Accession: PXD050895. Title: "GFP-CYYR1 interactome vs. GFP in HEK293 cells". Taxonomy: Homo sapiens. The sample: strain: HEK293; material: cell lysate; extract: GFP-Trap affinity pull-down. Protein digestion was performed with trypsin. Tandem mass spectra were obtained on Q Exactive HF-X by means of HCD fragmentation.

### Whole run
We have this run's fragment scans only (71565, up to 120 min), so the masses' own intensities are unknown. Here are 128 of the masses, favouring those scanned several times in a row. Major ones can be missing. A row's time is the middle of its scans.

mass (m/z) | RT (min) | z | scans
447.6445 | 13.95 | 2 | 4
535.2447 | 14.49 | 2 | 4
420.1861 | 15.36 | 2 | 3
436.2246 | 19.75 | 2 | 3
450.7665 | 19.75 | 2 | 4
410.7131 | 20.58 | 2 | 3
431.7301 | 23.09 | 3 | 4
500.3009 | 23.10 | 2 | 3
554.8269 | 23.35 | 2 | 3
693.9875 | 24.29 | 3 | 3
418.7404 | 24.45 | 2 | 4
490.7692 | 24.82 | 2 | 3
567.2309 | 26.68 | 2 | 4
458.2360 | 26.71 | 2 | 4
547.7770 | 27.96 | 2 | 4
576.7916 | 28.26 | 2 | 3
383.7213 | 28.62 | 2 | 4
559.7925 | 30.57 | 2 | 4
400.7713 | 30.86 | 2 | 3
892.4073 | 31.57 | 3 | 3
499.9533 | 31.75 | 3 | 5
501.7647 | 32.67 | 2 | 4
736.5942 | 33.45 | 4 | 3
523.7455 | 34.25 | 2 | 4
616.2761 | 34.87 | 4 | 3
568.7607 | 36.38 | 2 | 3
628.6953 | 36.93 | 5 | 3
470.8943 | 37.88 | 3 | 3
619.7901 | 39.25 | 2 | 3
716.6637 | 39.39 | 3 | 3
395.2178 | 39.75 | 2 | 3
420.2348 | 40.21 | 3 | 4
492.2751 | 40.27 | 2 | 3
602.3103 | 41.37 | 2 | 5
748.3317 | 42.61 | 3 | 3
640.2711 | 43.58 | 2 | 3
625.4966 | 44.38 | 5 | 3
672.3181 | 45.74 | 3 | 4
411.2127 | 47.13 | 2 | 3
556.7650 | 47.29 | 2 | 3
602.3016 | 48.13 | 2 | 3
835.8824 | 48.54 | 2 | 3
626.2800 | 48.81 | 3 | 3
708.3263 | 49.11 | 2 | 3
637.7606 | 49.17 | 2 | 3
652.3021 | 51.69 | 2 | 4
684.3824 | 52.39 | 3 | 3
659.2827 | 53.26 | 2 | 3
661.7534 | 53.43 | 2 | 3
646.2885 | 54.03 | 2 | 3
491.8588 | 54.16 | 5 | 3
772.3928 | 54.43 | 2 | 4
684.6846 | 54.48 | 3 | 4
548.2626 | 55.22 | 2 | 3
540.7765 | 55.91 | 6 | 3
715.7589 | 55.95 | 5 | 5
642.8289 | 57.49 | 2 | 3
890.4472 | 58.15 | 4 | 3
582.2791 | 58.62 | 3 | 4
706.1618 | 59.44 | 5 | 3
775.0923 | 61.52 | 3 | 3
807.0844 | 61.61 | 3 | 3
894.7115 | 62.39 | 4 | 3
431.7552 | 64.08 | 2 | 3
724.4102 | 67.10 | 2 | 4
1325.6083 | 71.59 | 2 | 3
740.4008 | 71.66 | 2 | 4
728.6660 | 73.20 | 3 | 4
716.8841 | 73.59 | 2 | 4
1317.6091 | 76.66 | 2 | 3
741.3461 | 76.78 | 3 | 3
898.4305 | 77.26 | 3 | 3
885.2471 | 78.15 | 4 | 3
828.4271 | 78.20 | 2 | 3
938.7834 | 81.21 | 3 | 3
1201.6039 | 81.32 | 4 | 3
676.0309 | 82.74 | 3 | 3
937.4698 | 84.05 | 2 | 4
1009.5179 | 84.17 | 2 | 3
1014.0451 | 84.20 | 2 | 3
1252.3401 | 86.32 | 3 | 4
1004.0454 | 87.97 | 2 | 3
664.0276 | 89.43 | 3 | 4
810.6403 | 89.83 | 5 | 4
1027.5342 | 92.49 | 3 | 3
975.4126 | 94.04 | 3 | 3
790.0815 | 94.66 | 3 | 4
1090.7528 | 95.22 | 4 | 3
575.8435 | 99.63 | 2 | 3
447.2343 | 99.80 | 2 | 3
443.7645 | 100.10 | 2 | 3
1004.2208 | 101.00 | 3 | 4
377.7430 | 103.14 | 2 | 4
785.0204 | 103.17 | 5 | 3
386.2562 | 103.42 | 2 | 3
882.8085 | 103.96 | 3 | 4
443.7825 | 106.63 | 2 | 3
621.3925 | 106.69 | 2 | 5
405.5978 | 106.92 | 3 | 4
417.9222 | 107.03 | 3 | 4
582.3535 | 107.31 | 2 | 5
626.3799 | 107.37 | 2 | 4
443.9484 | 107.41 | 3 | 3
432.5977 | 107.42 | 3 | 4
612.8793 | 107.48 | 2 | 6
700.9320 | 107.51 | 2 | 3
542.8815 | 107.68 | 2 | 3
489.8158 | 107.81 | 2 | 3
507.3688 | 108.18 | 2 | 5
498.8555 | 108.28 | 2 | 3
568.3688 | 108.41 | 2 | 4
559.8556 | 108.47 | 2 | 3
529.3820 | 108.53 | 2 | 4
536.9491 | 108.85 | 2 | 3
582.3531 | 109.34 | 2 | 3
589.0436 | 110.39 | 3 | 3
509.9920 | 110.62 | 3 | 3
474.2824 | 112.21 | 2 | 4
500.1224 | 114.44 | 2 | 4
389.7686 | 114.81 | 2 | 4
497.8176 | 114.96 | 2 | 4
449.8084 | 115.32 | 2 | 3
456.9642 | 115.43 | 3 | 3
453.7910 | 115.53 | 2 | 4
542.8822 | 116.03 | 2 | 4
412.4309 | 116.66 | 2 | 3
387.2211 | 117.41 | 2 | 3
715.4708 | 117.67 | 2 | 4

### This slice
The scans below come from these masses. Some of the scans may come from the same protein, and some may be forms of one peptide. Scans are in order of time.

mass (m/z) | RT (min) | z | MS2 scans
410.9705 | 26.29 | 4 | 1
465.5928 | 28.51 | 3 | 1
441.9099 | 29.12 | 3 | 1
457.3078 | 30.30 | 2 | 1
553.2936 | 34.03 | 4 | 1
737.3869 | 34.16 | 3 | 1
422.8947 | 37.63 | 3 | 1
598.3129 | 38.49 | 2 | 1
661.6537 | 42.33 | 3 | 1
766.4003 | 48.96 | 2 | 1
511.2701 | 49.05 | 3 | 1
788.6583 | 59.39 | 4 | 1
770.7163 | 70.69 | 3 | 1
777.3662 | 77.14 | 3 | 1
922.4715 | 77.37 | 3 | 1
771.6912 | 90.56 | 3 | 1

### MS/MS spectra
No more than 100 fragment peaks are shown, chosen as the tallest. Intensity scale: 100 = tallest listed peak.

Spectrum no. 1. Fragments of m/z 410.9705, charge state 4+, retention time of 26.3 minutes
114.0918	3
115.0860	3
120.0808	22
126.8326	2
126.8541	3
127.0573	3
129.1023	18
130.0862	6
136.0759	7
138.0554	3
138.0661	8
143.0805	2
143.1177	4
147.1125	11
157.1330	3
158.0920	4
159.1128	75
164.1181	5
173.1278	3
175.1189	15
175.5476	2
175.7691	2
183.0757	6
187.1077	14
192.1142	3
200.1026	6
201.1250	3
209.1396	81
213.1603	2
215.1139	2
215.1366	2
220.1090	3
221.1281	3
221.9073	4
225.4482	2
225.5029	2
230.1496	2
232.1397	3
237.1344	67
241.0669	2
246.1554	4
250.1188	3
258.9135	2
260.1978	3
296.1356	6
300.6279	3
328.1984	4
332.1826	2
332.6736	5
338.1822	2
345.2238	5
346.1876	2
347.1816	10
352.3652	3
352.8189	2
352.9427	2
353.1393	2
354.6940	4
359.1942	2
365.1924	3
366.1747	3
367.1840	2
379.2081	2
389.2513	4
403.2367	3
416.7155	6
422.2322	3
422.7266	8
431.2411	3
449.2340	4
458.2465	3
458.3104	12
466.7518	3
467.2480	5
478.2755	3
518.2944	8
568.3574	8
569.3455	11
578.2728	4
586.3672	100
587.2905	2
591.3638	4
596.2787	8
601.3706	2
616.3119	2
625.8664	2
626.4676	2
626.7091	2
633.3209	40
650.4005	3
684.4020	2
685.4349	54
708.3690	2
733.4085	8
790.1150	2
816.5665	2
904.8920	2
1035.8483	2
Fragment matches:
y1 +K 147.1125
y2 +L 260.1978
y6 733.4085
y7++ +Q 431.2411
y8++ +A 466.7518
b3 +SAH 296.1356
b6 +VNS 596.2787
y1-H2O 129.1023
y1-NH3 130.0862
y7-H2O++ 422.2322
y7-NH3++ 422.7266
y8-NH3++ 458.2465
b6-H2O 578.2728
Suggested sequence: SAHVNSLAQDETKLK
Est. probability: 90%
Competing matches: none close
Source protein: Golgin subfamily A member 4 (GOLGA4, Q13439)
Likely also present: HVQLLGR, charge 2, m/z 411.75; its peaks: y1 175.1189, y2 232.1397, b2 237.1344, y3 345.2238, b3 365.1924, y4 458.3104, b4 478.2755, y5 586.3672, b5 591.3638, y6 685.4349

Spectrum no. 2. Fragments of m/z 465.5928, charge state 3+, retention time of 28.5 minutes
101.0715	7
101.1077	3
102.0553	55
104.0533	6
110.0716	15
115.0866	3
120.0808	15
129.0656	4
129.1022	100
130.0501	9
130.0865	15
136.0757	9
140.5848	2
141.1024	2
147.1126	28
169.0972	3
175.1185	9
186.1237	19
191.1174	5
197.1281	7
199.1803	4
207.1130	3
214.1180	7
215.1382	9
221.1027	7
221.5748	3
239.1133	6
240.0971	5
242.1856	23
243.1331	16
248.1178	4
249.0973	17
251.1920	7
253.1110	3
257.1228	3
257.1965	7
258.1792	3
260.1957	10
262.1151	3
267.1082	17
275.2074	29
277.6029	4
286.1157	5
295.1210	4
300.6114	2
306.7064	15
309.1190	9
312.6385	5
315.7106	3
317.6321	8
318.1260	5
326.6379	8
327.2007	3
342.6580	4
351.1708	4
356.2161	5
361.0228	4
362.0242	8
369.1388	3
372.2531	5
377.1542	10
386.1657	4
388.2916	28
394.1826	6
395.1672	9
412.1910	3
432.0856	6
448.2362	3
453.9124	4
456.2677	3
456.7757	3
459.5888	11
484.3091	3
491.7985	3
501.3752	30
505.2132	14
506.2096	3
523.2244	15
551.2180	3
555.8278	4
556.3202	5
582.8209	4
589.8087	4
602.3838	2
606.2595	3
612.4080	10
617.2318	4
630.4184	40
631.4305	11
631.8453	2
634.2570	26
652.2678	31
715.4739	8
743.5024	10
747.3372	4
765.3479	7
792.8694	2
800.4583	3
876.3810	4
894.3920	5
Fragment matches:
y1 +K 147.1126
y2 +K 275.2074
y3 +L 388.2916
y4 +I 501.3752
y4++ 251.1920
y5 +E 630.4184
y5++ 315.7106
y6 +L 743.5024
y6++ 372.2531
b2 +EH 267.1082
b3 +Q 395.1672
b4 +Q 523.2244
b4++ 262.1151
b5 +E 652.2678
b5++ 326.6379
b6 +L 765.3479
b7 +E 894.3920
y1-H2O 129.1022
y1-NH3 130.0865
y2-H2O 257.1965
y2-NH3 258.1792
y5-H2O 612.4080
y5-H2O++ 306.7064
y8-H2O++ 491.7985
y9-H2O++ 555.8278
y9-NH3++ 556.3202
b2-H2O 249.0973
b3-H2O 377.1542
b4-H2O 505.2132
b4-H2O++ 253.1110
b5-H2O 634.2570
b5-H2O++ 317.6321
b5-NH3++ 318.1260
b6-H2O 747.3372
b7-H2O 876.3810
a1 102.0553
a2 239.1133
precursor-H2O+++ 459.5888
int EL-CO 215.1382
int LK 242.1856
int EL 243.1331
int QQ 257.1228
int LEI 356.2161
int QQE 386.1657
int HQQ 394.1826
int EILK 484.3091
Q immonium 101.0715
K immonium 101.1077
H immonium 110.0716
Suggested sequence: EHQQELEILKK
Est. probability: 99%
Competing matches: none close
Source protein: Golgin subfamily A member 4 (GOLGA4, Q13439)

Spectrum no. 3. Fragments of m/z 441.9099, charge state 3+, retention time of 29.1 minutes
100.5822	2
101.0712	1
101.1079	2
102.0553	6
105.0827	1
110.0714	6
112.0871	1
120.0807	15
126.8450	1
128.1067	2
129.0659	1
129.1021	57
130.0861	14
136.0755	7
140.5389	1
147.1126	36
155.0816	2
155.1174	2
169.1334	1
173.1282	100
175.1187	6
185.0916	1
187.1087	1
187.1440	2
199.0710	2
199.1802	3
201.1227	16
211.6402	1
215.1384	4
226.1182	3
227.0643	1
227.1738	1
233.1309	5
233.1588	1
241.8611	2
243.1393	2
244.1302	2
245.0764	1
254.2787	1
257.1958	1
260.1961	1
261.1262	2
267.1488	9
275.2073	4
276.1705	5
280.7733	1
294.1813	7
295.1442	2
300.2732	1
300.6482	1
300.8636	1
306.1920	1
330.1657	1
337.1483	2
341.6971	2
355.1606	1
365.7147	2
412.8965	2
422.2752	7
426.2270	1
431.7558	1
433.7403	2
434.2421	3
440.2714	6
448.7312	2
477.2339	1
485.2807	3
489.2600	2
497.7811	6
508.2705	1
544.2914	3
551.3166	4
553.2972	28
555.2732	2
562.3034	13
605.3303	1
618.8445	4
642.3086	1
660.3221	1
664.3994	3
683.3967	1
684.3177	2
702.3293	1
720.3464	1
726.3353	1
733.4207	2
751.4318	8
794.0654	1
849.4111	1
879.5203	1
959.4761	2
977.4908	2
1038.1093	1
Fragment matches:
y1 +K 147.1126
y2 +K 275.2073
y3 +F 422.2752
y3++ 211.6402
y4 +E 551.3166
y5 +L 664.3994
y6 +S 751.4318
y7 +K 879.5203
y7++ 440.2714
y8++ +D 497.7811
y9++ +E 562.3034
y10++ +L 618.8445
y10+++ 412.8965
b2 +SL 201.1227
b3 +E 330.1657
b6 +DKS 660.3221
y1-H2O 129.1021
y1-NH3 130.0861
y2-H2O 257.1958
y6-H2O 733.4207
y7-NH3++ 431.7558
y9-H2O++ 553.2972
b5-H2O 555.2732
b6-H2O 642.3086
a2 173.1282
int ED-H2O 227.0643
int DK 244.1302
int ED 245.0764
int FK 276.1705
int SLEF 477.2339
K immonium 101.1079
E immonium 102.0553
F immonium 120.0807
Suggested sequence: SLEDKSLEFKK
Est. probability: 99%
Competing matches: none close
Source protein: Golgin subfamily A member 4 (GOLGA4, Q13439)

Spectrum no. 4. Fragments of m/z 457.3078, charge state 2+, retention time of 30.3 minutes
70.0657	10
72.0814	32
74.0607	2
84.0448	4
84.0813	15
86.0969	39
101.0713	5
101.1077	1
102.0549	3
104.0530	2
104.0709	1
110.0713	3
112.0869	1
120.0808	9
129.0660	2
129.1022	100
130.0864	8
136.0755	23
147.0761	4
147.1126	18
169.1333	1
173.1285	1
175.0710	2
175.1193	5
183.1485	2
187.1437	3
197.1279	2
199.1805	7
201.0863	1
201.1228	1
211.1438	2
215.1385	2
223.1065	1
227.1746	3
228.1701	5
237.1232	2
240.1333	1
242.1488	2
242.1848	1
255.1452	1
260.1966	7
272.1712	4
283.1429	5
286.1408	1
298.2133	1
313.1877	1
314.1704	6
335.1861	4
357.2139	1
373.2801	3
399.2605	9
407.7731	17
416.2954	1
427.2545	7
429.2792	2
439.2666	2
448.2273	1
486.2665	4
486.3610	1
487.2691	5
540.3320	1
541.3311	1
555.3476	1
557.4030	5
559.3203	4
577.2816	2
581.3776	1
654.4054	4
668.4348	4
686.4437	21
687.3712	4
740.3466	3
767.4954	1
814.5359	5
Fragment matches:
y1 +K 147.1126
y2 +I 260.1966
y3 +L 373.2801
y4 +L 486.3610
y5 +A 557.4030
y6 +E 686.4437
y7 +K 814.5359
y7++ 407.7731
b2 +VK 228.1701
b3 +E 357.2139
b5 +AL 541.3311
b7 +LI 767.4954
y1-H2O 129.1022
y1-NH3 130.0864
y2-H2O 242.1848
y6-H2O 668.4348
y7-NH3++ 399.2605
b2-NH3 211.1438
int ALL 298.2133
int EAL 314.1704
int EALL 427.2545
V immonium 72.0814
E-H2O immonium 84.0448
K-NH3 immonium 84.0813
L/I immonium 86.0969
K immonium 101.1077
E immonium 102.0549
Suggested sequence: VKEALLIK
Est. probability: 99%
Competing matches: none close
Source protein: Golgin subfamily A member 4 (GOLGA4, Q13439)

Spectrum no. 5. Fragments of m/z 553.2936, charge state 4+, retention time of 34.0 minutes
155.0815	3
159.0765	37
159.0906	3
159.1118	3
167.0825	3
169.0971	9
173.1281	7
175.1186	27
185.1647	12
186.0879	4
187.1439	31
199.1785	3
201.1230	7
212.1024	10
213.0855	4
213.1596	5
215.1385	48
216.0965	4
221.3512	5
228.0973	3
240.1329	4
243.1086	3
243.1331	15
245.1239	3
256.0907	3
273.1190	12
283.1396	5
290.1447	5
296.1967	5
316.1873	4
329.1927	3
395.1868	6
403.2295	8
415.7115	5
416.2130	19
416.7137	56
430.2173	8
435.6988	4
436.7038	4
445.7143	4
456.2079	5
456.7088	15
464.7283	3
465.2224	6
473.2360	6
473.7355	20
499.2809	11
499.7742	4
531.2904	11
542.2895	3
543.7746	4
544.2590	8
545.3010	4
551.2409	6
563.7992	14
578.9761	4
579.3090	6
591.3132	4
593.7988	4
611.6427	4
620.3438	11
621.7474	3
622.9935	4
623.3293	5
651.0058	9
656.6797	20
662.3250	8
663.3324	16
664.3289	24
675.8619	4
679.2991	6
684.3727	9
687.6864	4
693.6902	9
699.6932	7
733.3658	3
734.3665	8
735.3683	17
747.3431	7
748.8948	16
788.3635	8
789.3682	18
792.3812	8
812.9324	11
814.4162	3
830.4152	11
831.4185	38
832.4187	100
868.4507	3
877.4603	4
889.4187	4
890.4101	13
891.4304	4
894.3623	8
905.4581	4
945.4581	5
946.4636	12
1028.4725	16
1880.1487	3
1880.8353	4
Fragment matches:
y1 +R 175.1186
y8++ 499.2809
y9++ +E 563.7992
y10++ +I 620.3438
y11++ +Q 684.3727
y12++ +E 748.8948
y13++ +K 812.9324
y13+++ 542.2895
y15+++ +NQ 622.9935
y16+++ +T 656.6797
y17+++ +E 699.6932
b2 +LE 243.1331
y11-NH3++ 675.8619
y14-NH3++ 868.4507
a2 215.1385
a3 316.1873
y15+++ M+1 623.3293
Suggested sequence: LETNQKEQIESLTEVHRR
Est. probability: 99%
Competing matches: none close
Source protein: Golgin subfamily A member 4 (GOLGA4, Q13439)
Likely also present: SANPAMQLDR, charge 2, m/z 551.77; its peaks: b2 159.0765, b3 273.1190, y2 290.1447, y3 403.2295, y4 531.2904, y5 662.3250, y6 733.3658, y7 830.4152

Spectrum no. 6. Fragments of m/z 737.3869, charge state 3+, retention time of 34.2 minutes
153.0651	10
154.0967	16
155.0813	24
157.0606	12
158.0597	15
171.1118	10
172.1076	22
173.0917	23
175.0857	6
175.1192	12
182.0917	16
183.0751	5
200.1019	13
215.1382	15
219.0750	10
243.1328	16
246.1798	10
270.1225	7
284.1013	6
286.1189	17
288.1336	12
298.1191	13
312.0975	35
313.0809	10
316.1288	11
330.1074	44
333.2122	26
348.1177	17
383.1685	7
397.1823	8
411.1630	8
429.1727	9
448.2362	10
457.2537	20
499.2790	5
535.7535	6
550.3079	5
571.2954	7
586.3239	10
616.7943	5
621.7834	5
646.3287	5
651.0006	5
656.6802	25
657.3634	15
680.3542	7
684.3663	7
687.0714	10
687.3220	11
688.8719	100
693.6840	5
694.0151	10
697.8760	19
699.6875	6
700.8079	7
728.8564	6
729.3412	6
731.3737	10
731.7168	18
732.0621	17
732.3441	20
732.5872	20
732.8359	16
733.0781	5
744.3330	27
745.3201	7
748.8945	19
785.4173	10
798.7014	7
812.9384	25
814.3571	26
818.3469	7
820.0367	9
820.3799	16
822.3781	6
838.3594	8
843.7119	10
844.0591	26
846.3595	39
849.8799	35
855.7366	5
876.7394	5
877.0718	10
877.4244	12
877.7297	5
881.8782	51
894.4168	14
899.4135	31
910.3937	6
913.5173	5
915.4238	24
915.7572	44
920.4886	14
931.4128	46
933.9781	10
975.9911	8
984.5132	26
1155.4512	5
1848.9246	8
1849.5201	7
Same neutral mass as scan 5, in a different charge state and at about the same time. Shared peaks include scan 5's b2, y1, y8++, y11++, y12++, y13++, y16+++ and y17+++.
Fragment matches:
y1 +R 175.1192
y8++ 499.2790
y11++ +QIE 684.3663
y12++ +E 748.8945
y13++ +K 812.9384
y15++ +NQ 933.9781
y16++ +T 984.5132
y16+++ 656.6802
y17+++ +E 699.6875
b2 +LE 243.1328
y16-NH3++ 975.9911
a2 215.1382
precursor-H2O+++ 731.3737
precursor-NH3+++ 731.7168
Suggested sequence: LETNQKEQIESLTEVHRR
Est. probability: 90%
Competing matches: none close
Source protein: Golgin subfamily A member 4 (GOLGA4, Q13439)

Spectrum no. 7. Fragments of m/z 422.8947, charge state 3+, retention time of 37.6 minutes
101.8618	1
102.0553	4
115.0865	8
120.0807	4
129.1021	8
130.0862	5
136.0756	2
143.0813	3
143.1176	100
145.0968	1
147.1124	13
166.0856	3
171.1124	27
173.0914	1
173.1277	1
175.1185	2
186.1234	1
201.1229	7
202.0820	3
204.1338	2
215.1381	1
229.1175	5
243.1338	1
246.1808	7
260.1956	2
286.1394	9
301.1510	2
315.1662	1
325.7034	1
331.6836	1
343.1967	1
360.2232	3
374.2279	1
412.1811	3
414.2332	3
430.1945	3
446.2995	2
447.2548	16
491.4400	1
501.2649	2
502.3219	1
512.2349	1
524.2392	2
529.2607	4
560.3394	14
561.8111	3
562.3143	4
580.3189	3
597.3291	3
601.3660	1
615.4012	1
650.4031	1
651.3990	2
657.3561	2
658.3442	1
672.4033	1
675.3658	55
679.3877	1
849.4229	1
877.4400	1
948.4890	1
Against scan 2, this peptide measures about 128.09 Da lighter. Shared peaks include scan 2's y1. Moved by the same mass: that scan's y3 to 260.1956 (y2 here), y5 to 502.3219 (y4 here), y6 to 615.4012 (y5 here).
Fragment matches:
y1 +K 147.1124
y2 +L 260.1956
y4 +EI 502.3219
y5 +L 615.4012
y1-H2O 129.1021
y1-NH3 130.0862
a1 102.0553
Suggested sequence: EHQQELEILK
Est. probability: 90%
Competing matches: none close
Source protein: Golgin subfamily A member 4 (GOLGA4, Q13439)

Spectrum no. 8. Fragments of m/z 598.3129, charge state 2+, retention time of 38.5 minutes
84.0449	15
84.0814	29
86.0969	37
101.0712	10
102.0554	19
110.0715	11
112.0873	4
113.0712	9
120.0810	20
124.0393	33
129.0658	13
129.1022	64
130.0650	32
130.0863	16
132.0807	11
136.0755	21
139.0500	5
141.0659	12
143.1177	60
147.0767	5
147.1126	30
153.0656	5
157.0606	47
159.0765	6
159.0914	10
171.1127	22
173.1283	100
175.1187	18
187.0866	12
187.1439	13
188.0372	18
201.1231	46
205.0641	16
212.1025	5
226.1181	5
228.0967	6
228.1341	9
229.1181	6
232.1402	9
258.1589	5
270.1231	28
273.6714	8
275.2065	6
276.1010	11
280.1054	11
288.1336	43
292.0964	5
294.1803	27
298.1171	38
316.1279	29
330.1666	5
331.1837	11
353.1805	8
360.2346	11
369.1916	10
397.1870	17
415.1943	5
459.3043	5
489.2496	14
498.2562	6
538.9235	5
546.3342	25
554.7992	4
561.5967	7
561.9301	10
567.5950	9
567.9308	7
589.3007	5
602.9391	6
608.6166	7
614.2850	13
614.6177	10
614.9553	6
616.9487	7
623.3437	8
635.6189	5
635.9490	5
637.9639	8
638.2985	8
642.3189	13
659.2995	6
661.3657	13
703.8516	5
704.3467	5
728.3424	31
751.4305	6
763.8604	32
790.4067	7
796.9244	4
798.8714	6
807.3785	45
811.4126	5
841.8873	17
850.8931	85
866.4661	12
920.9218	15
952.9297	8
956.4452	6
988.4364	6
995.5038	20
Compared with scan 3, the neutral mass is about 128.10 Da lighter. Shared peaks include that scan's b2, b3 and y1. Moved by the same mass, divided by the ion's charge: that scan's y3 to 294.1803 (y2 here), y6 to 623.3437 (y5 here), y7 to 751.4305 (y6 here), y9++ to 498.2562 (y8++ here), y10++ to 554.7992 (y9++ here).
Fragment matches:
y1 +K 147.1126
y2 +F 294.1803
y5 +SLE 623.3437
y6 +K 751.4305
y7 +D 866.4661
y8 +E 995.5038
y8++ 498.2562
y9++ +L 554.7992
b2 +SL 201.1231
b3 +E 330.1666
y1-H2O 129.1022
y1-NH3 130.0863
y8-H2O++ 489.2496
a2 173.1283
precursor-H2O++ 589.3007
E-H2O immonium 84.0449
K-NH3 immonium 84.0814
L/I immonium 86.0969
E immonium 102.0554
F immonium 120.0810
Suggested sequence: SLEDKSLEFK
Est. probability: 99%
Competing matches: none close
Source protein: Golgin subfamily A member 4 (GOLGA4, Q13439)

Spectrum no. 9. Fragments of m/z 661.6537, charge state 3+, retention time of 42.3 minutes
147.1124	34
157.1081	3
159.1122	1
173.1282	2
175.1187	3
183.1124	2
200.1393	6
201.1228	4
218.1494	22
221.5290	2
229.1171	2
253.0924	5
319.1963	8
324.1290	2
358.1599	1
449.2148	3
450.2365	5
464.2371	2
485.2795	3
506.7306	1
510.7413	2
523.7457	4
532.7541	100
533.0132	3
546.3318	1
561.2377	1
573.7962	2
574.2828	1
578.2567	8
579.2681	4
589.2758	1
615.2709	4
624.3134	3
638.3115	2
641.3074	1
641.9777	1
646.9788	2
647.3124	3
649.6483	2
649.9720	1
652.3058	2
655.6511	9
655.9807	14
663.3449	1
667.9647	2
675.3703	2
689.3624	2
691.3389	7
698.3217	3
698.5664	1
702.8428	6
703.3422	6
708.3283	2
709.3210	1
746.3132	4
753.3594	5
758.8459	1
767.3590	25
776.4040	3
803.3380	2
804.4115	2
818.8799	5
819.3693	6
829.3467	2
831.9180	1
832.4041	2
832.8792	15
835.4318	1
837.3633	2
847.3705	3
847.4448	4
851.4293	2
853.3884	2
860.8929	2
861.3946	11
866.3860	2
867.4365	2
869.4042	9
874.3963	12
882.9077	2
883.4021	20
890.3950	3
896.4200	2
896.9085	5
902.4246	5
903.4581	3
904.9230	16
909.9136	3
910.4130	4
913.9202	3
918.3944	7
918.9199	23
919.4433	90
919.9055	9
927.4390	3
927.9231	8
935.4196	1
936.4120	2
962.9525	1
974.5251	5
Fragment matches:
y1 +K 147.1124
y2 +A 218.1494
y3 +T 319.1963
y4 +M 450.2365
y6 +EE 708.3283
y7 +E 837.3633
y9++ +AR 532.7541
y12++ +ILD 703.3422
y15++ +YEE 913.9202
b3 +RYE 449.2148
b4 +E 578.2567
b5 +I 691.3389
b7 +LD 919.4433
b9++ +AR 573.7962
b10++ +E 638.3115
b11++ +E 702.8428
b12++ +E 767.3590
b13++ +M 832.8792
b14++ +T 883.4021
b15++ +A 918.9199
y2-H2O 200.1393
y2-NH3 201.1228
y9-H2O++ 523.7457
y15-H2O++ 904.9230
b7-NH3 902.4246
b12-NH3++ 758.8459
b14-H2O++ 874.3963
b15-H2O++ 909.9136
b15-NH3++ 910.4130
a5 663.3449
precursor-H2O+++ 655.6511
precursor-NH3+++ 655.9807
int LD 229.1171
Suggested sequence: RYEEILDAREEEMTAK
Est. probability: 99%
Competing matches: none close
Source protein: Golgin subfamily A member 4 (GOLGA4, Q13439)

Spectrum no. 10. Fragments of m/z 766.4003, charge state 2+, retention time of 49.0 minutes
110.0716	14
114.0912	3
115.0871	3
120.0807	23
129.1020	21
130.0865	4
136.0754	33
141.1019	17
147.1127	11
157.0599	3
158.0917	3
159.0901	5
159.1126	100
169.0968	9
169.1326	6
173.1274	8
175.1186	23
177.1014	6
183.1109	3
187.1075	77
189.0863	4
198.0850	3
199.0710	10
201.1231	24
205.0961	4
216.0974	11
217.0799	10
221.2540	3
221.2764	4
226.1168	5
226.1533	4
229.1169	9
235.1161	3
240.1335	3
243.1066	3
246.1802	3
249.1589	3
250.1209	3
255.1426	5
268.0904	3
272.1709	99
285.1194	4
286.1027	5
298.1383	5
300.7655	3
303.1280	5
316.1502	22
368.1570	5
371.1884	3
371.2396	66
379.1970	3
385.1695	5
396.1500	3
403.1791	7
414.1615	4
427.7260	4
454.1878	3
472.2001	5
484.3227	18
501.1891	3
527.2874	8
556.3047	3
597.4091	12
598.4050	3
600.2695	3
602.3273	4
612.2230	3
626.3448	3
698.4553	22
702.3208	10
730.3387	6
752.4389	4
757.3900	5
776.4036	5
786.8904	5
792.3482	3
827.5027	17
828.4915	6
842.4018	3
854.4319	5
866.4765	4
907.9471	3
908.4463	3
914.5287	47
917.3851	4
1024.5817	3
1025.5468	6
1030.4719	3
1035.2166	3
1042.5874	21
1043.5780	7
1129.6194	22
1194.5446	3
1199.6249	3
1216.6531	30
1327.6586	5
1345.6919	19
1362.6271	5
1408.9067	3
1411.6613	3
Fragment matches:
y1 +R 175.1186
y2 +P 272.1709
y3 +V 371.2396
y4 +I 484.3227
y5 +L 597.4091
y6 +T 698.4553
y7 +E 827.5027
y8 +S 914.5287
y9 +Q 1042.5874
y10 +S 1129.6194
y11 +S 1216.6531
y12 +E 1345.6919
b2 +SV 187.1075
b3 +E 316.1502
b4 +S 403.1791
y1-NH3 158.0917
y2-NH3 255.1426
y9-H2O 1024.5817
y10-H2O++ 556.3047
y11-NH3 1199.6249
b2-H2O 169.0968
b3-H2O 298.1383
b4-H2O 385.1695
b5-H2O 472.2001
b9-H2O 917.3851
b10-H2O 1030.4719
a2 159.1126
precursor-H2O++ 757.3900
int ES-CO 189.0863
int SQ-H2O 198.0850
int ES-H2O 199.0710
int VE-CO 201.1231
int SQ 216.0974
int ES 217.0799
int VE 229.1169
int SSQ-H2O 285.1194
int SSQ 303.1280
Suggested sequence: SVESSQSETLIVPR
Est. probability: 99%
Competing matches: none close
Source protein: Golgin subfamily A member 4 (GOLGA4, Q13439)

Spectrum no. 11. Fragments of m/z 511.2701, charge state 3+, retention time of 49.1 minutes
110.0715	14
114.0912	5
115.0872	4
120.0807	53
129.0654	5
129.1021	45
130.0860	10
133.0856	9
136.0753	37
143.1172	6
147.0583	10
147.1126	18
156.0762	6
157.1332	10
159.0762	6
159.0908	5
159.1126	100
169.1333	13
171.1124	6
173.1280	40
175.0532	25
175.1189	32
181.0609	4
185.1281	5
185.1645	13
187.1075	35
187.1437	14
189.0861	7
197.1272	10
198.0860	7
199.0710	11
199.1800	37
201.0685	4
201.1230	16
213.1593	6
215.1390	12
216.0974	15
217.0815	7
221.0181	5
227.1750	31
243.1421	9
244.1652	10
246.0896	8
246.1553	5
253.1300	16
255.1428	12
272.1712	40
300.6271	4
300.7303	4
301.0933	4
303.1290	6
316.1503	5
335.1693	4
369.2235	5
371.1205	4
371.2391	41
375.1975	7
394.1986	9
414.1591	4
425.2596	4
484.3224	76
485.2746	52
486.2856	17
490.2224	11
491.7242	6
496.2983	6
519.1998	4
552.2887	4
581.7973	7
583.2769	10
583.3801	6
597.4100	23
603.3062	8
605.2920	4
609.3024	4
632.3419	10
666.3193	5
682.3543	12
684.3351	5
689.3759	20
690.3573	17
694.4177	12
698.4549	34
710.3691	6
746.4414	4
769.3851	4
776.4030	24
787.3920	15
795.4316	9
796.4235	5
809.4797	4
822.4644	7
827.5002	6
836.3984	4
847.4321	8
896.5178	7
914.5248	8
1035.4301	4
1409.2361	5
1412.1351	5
Same neutral mass as scan 10, in a different charge state and at about the same time. The peaks in common include scan 10's y1, y2, y3, y4, y5, y6, y7 and y8.
Fragment matches:
y1 +R 175.1189
y2 +P 272.1712
y3 +V 371.2391
y4 +I 484.3224
y5 +L 597.4100
y6 +T 698.4549
y7 +E 827.5002
y8 +S 914.5248
b2 +SV 187.1075
b3 +E 316.1503
y2-NH3 255.1428
y7-H2O 809.4797
y8-H2O 896.5178
a2 159.1126
int SSQ 303.1290
Suggested sequence: SVESSQSETLIVPR
Est. probability: 99%
Competing matches: none close
Source protein: Golgin subfamily A member 4 (GOLGA4, Q13439)

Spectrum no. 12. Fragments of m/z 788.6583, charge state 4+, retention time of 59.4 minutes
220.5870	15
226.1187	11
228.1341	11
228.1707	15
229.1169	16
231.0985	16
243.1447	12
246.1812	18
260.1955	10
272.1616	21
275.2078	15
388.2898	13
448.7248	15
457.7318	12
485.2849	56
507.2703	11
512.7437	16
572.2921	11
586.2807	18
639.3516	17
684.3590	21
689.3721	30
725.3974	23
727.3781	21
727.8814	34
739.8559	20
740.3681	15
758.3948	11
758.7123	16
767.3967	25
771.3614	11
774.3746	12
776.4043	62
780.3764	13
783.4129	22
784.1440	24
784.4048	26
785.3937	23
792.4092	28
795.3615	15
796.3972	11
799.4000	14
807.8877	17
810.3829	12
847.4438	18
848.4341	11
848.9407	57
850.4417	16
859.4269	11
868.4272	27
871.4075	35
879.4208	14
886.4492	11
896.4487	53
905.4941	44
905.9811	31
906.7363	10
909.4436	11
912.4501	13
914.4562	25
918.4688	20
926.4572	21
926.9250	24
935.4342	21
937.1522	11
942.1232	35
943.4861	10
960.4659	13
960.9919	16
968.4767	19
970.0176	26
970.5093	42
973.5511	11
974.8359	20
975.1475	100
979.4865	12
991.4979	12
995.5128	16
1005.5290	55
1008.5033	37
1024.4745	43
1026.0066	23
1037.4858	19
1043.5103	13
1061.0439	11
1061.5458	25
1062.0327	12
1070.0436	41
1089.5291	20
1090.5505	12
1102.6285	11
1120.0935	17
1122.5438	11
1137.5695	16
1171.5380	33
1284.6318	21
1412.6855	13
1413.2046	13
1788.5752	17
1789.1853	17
Fragment matches:
y2 +KK 275.2078
y3 +L 388.2898
y8 973.5511
y9 +E 1102.6285
y11++ +HQ 684.3590
y12++ +S 727.8814
y13++ +E 792.4092
y14++ +L 848.9407
y15++ +L 905.4941
y16++ +E 970.0176
y17++ +A 1005.5290
y18++ +E 1070.0436
b2 +ET 231.0985
b8 914.4562
b8++ 457.7318
b9++ +V 507.2703
y13-H2O++ 783.4129
y16-H2O++ 960.9919
y18-H2O++ 1061.0439
y18-NH3++ 1061.5458
b6-H2O 639.3516
b7-H2O 767.3967
b8-H2O 896.4487
b8-H2O++ 448.7248
b9-H2O 995.5128
b14-NH3++ 776.4043
precursor-H2O++++ 784.1440
precursor-NH3++++ 784.4048
Suggested sequence: ETINKAQEVEAELLESHQEETNQLLKK
Est. probability: 99%
Competing matches: none close
Source protein: Golgin subfamily A member 4 (GOLGA4, Q13439)

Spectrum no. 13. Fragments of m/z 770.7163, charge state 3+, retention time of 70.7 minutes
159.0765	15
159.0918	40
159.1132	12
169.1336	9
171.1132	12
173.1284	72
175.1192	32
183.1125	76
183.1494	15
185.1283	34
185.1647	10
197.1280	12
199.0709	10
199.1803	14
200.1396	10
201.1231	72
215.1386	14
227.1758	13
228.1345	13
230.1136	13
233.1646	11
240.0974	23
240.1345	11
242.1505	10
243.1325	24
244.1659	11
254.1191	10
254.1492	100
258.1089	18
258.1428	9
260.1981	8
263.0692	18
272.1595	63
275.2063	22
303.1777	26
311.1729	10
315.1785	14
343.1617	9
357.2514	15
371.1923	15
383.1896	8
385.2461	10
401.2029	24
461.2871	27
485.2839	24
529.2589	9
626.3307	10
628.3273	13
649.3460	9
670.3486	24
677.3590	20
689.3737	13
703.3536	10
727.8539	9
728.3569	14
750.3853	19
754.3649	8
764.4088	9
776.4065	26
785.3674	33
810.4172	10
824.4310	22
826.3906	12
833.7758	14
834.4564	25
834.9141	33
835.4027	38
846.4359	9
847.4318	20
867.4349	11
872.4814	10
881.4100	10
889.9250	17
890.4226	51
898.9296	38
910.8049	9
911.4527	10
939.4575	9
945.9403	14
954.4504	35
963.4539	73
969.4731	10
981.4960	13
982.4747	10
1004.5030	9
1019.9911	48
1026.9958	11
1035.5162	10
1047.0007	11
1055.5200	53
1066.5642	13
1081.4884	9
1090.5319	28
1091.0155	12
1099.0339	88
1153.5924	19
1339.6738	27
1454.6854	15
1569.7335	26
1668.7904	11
Fragment matches:
y2 +KK 275.2063
y3 +W 461.2871
y5 +SE 677.3590
y6 +F 824.4310
y8 +NK 1066.5642
y9 +S 1153.5924
y10 +W 1339.6738
y10++ 670.3486
y11 +D 1454.6854
y11++ 727.8539
y12 +D 1569.7335
y12++ 785.3674
y13 +V 1668.7904
y13++ 834.9141
y14++ +Q 898.9296
y15++ +E 963.4539
y16++ +L 1019.9911
y17++ +A 1055.5200
y18++ +S 1099.0339
b2 +IS 201.1231
b3 +A 272.1595
b4 +L 385.2461
y13-NH3++ 826.3906
y14-H2O++ 889.9250
y14-NH3++ 890.4226
y17-NH3++ 1047.0007
y18-NH3++ 1090.5319
b2-H2O 183.1125
b3-H2O 254.1492
b9-NH3 954.4504
a2 173.1284
a3 244.1659
a4 357.2514
int SA 159.0765
int AL 185.1283
int QV-CO 200.1396
int LE-CO 215.1386
int QV 228.1345
int EQ-CO 230.1136
int EQ-H2O 240.0974
int LE 243.1325
int EQ 258.1089
int WK 315.1785
int QVD 343.1617
int LEQ 371.1923
int SALE 401.2029
W immonium 159.0918
y11++ M+1 728.3569
Suggested sequence: ISALEQVDDWSNKFSEWKK
Est. probability: 99%
Competing matches: none close
Source protein: Golgin subfamily A member 4 (GOLGA4, Q13439)

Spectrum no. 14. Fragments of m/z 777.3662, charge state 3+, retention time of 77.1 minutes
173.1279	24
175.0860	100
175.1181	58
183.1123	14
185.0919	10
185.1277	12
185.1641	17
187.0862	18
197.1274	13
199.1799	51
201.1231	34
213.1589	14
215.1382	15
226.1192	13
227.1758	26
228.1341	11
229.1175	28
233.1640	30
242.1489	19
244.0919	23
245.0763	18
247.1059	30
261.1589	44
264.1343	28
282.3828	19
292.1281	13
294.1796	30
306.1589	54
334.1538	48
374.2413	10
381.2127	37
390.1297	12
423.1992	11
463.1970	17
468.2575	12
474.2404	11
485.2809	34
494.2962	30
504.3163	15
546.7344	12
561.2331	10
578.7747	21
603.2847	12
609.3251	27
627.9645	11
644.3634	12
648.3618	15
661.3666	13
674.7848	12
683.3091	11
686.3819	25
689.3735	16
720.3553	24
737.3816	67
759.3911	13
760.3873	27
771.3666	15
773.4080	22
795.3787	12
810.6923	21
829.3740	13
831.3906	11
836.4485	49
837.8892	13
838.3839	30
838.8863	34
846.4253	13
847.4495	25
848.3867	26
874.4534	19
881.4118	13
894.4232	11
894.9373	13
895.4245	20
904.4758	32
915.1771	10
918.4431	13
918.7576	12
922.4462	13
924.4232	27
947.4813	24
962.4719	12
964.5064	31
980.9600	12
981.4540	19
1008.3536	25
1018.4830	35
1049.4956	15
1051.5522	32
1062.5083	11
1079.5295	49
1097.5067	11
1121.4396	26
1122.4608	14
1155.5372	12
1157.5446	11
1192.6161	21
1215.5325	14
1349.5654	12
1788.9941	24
Fragment matches:
y2 +FK 294.1796
y3 +S 381.2127
y4 +L 494.2962
y5 +D 609.3251
y6 +Q 737.3816
y7 +V 836.4485
y8 +Q 964.5064
y9 +D 1079.5295
y10 +L 1192.6161
y16++ 962.4719
b2 +QY 292.1281
y6-NH3 720.3553
y8-NH3 947.4813
y8-NH3++ 474.2404
y9-NH3 1062.5083
b3-NH3 390.1297
b8-NH3 1008.3536
b9-NH3 1121.4396
b11-NH3 1349.5654
b11-H2O++ 674.7848
a2 264.1343
precursor-H2O+++ 771.3666
Suggested sequence: QYDEEKCELLDQVQDLSFK
Est. probability: 99%
Competing matches: none close
Source protein: Golgin subfamily A member 4 (GOLGA4, Q13439)
Likely also present: FWEVISDEHGIDPTGTYHGDSDLQLDR, charge 4, m/z 776.36; its peaks: y1 175.1181, b2 334.1538, b3 463.1970, y7 846.4253, y9 1018.4830, y10 1155.5372

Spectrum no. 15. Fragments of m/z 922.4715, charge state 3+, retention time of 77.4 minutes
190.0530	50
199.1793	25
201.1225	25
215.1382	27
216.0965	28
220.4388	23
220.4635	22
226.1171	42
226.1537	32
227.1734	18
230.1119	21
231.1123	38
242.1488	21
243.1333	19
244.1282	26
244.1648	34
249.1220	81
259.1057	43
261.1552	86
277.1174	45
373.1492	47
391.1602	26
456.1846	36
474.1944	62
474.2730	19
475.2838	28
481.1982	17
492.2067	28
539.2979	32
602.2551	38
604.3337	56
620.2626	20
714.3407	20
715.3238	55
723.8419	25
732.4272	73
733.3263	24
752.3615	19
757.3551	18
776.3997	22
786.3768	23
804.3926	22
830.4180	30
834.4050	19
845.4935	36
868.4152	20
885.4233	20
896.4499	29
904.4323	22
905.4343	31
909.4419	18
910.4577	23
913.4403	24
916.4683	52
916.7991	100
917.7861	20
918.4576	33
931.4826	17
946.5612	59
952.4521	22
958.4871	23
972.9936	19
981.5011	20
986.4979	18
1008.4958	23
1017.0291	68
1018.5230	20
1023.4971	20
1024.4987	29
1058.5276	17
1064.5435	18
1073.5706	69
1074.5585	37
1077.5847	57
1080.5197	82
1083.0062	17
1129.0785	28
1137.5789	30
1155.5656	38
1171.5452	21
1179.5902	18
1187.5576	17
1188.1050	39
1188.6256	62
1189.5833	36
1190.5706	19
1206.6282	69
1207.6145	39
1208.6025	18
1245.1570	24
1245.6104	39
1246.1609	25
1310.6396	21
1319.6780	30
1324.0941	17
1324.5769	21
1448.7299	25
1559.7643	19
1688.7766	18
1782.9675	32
Fragment matches:
y2 +NK 261.1552
y4 +TI 475.2838
y5 +E 604.3337
y6 +K 732.4272
y7 +I 845.4935
y8 +T 946.5612
y9 +M 1077.5847
y9++ 539.2979
y10 +E 1206.6282
y16++ 981.5011
y17++ +A 1017.0291
y18++ +L 1073.5706
y20++ +TQ 1188.1050
y21++ +N 1245.1570
b2 +EF 277.1174
b3 +N 391.1602
b4 +T 492.2067
b5 +Q 620.2626
b7 +LA 804.3926
b10 +QKE 1189.5833
b12++ +QE 723.8419
b13 +L 1559.7643
y2-NH3 244.1282
y10-H2O 1188.6256
y16-NH3++ 972.9936
y19-NH3++ 1129.0785
b2-H2O 259.1057
b3-H2O 373.1492
b4-H2O 474.1944
b5-H2O 602.2551
b7-H2O 786.3768
b12-NH3++ 715.3238
b16-NH3++ 952.4521
b17-H2O++ 1008.4958
a2 249.1220
precursor-H2O+++ 916.4683
precursor-NH3+++ 916.7991
int TI 215.1382
int NT 216.0965
int TQ 230.1119
int QL 242.1488
int EL 243.1333
int MTIK 474.2730
Suggested sequence: EFNTQLAQKEQELEMTIKETINK
Est. probability: 99%
Competing matches: none close
Source protein: Golgin subfamily A member 4 (GOLGA4, Q13439)

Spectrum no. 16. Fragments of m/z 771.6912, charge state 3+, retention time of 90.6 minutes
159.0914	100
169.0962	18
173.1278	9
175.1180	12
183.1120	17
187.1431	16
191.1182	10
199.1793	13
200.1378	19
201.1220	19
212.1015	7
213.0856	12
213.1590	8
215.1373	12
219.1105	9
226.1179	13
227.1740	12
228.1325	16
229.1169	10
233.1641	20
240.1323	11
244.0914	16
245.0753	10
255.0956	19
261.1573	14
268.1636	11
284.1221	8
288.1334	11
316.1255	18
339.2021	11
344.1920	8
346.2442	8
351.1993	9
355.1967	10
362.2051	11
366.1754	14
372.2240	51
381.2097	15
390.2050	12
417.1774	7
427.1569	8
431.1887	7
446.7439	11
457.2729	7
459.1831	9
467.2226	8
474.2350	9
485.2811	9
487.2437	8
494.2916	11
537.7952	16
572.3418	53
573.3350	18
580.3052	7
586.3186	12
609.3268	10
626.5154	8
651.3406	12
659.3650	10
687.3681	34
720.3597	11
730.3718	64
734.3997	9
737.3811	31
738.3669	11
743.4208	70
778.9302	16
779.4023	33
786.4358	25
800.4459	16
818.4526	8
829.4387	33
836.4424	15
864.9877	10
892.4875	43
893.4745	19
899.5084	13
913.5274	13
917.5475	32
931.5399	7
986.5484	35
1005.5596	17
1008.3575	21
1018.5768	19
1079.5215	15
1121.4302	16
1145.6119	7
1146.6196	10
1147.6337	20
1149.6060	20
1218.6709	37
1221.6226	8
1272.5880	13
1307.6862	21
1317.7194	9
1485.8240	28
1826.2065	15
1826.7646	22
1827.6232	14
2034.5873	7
Relative to scan 14, the neutral mass is about 17.03 Da lighter. The peaks in common include that scan's y3, y4, y5, y6, y7 and y9.
Fragment matches:
y3 +SFK 381.2097
y4 +L 494.2916
y5 +D 609.3268
y6 +Q 737.3811
y7 +V 836.4424
y9 +DQ 1079.5215
b8 1008.3575
b9 +L 1121.4302
y6-NH3 720.3597
y7-H2O 818.4526
y8-NH3++ 474.2350
Suggested sequence: [Gln->pyro-Glu]-QYDEEKCELLDQVQDLSFK
Est. probability: 90%
Competing matches: none close
Source protein: Golgin subfamily A member 4 (GOLGA4, Q13439)

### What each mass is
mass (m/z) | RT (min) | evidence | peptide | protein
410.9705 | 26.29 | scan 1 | SAHVNSLAQDETKLK | GOLGA4
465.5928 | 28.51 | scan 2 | EHQQELEILKK | GOLGA4
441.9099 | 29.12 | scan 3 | SLEDKSLEFKK | GOLGA4
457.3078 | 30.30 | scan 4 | VKEALLIK | GOLGA4
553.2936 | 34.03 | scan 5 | LETNQKEQIESLTEVHRR | GOLGA4
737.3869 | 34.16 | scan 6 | LETNQKEQIESLTEVHRR | GOLGA4
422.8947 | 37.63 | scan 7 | EHQQELEILK | GOLGA4
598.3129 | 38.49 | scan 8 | SLEDKSLEFK | GOLGA4
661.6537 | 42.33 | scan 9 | RYEEILDAREEEMTAK | GOLGA4
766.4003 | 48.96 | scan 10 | SVESSQSETLIVPR | GOLGA4
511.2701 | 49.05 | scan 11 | SVESSQSETLIVPR | GOLGA4
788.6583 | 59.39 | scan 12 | ETINKAQEVEAELLESHQEETNQLLKK | GOLGA4
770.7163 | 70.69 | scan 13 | ISALEQVDDWSNKFSEWKK | GOLGA4
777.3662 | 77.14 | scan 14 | QYDEEKCELLDQVQDLSFK | GOLGA4
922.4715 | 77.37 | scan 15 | EFNTQLAQKEQELEMTIKETINK | GOLGA4
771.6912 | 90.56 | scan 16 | [Gln->pyro-Glu]-QYDEEKCELLDQVQDLSFK | GOLGA4

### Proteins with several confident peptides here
- Scans 1, 2, 3, 4, 5, 6, 7, 8, 9, 10, 11, 12, 13, 14, 15 and 16: 13 peptides of Golgin subfamily A member 4 (GOLGA4, Q13439). These scans cover residues 1021-1038, 1119-1133, 1198-1208, 1260-1267, 1402-1420, 1429-1447, 1697-1710, 1959-1969, 2000-2044 and 2058-2073 of its 2230 residues.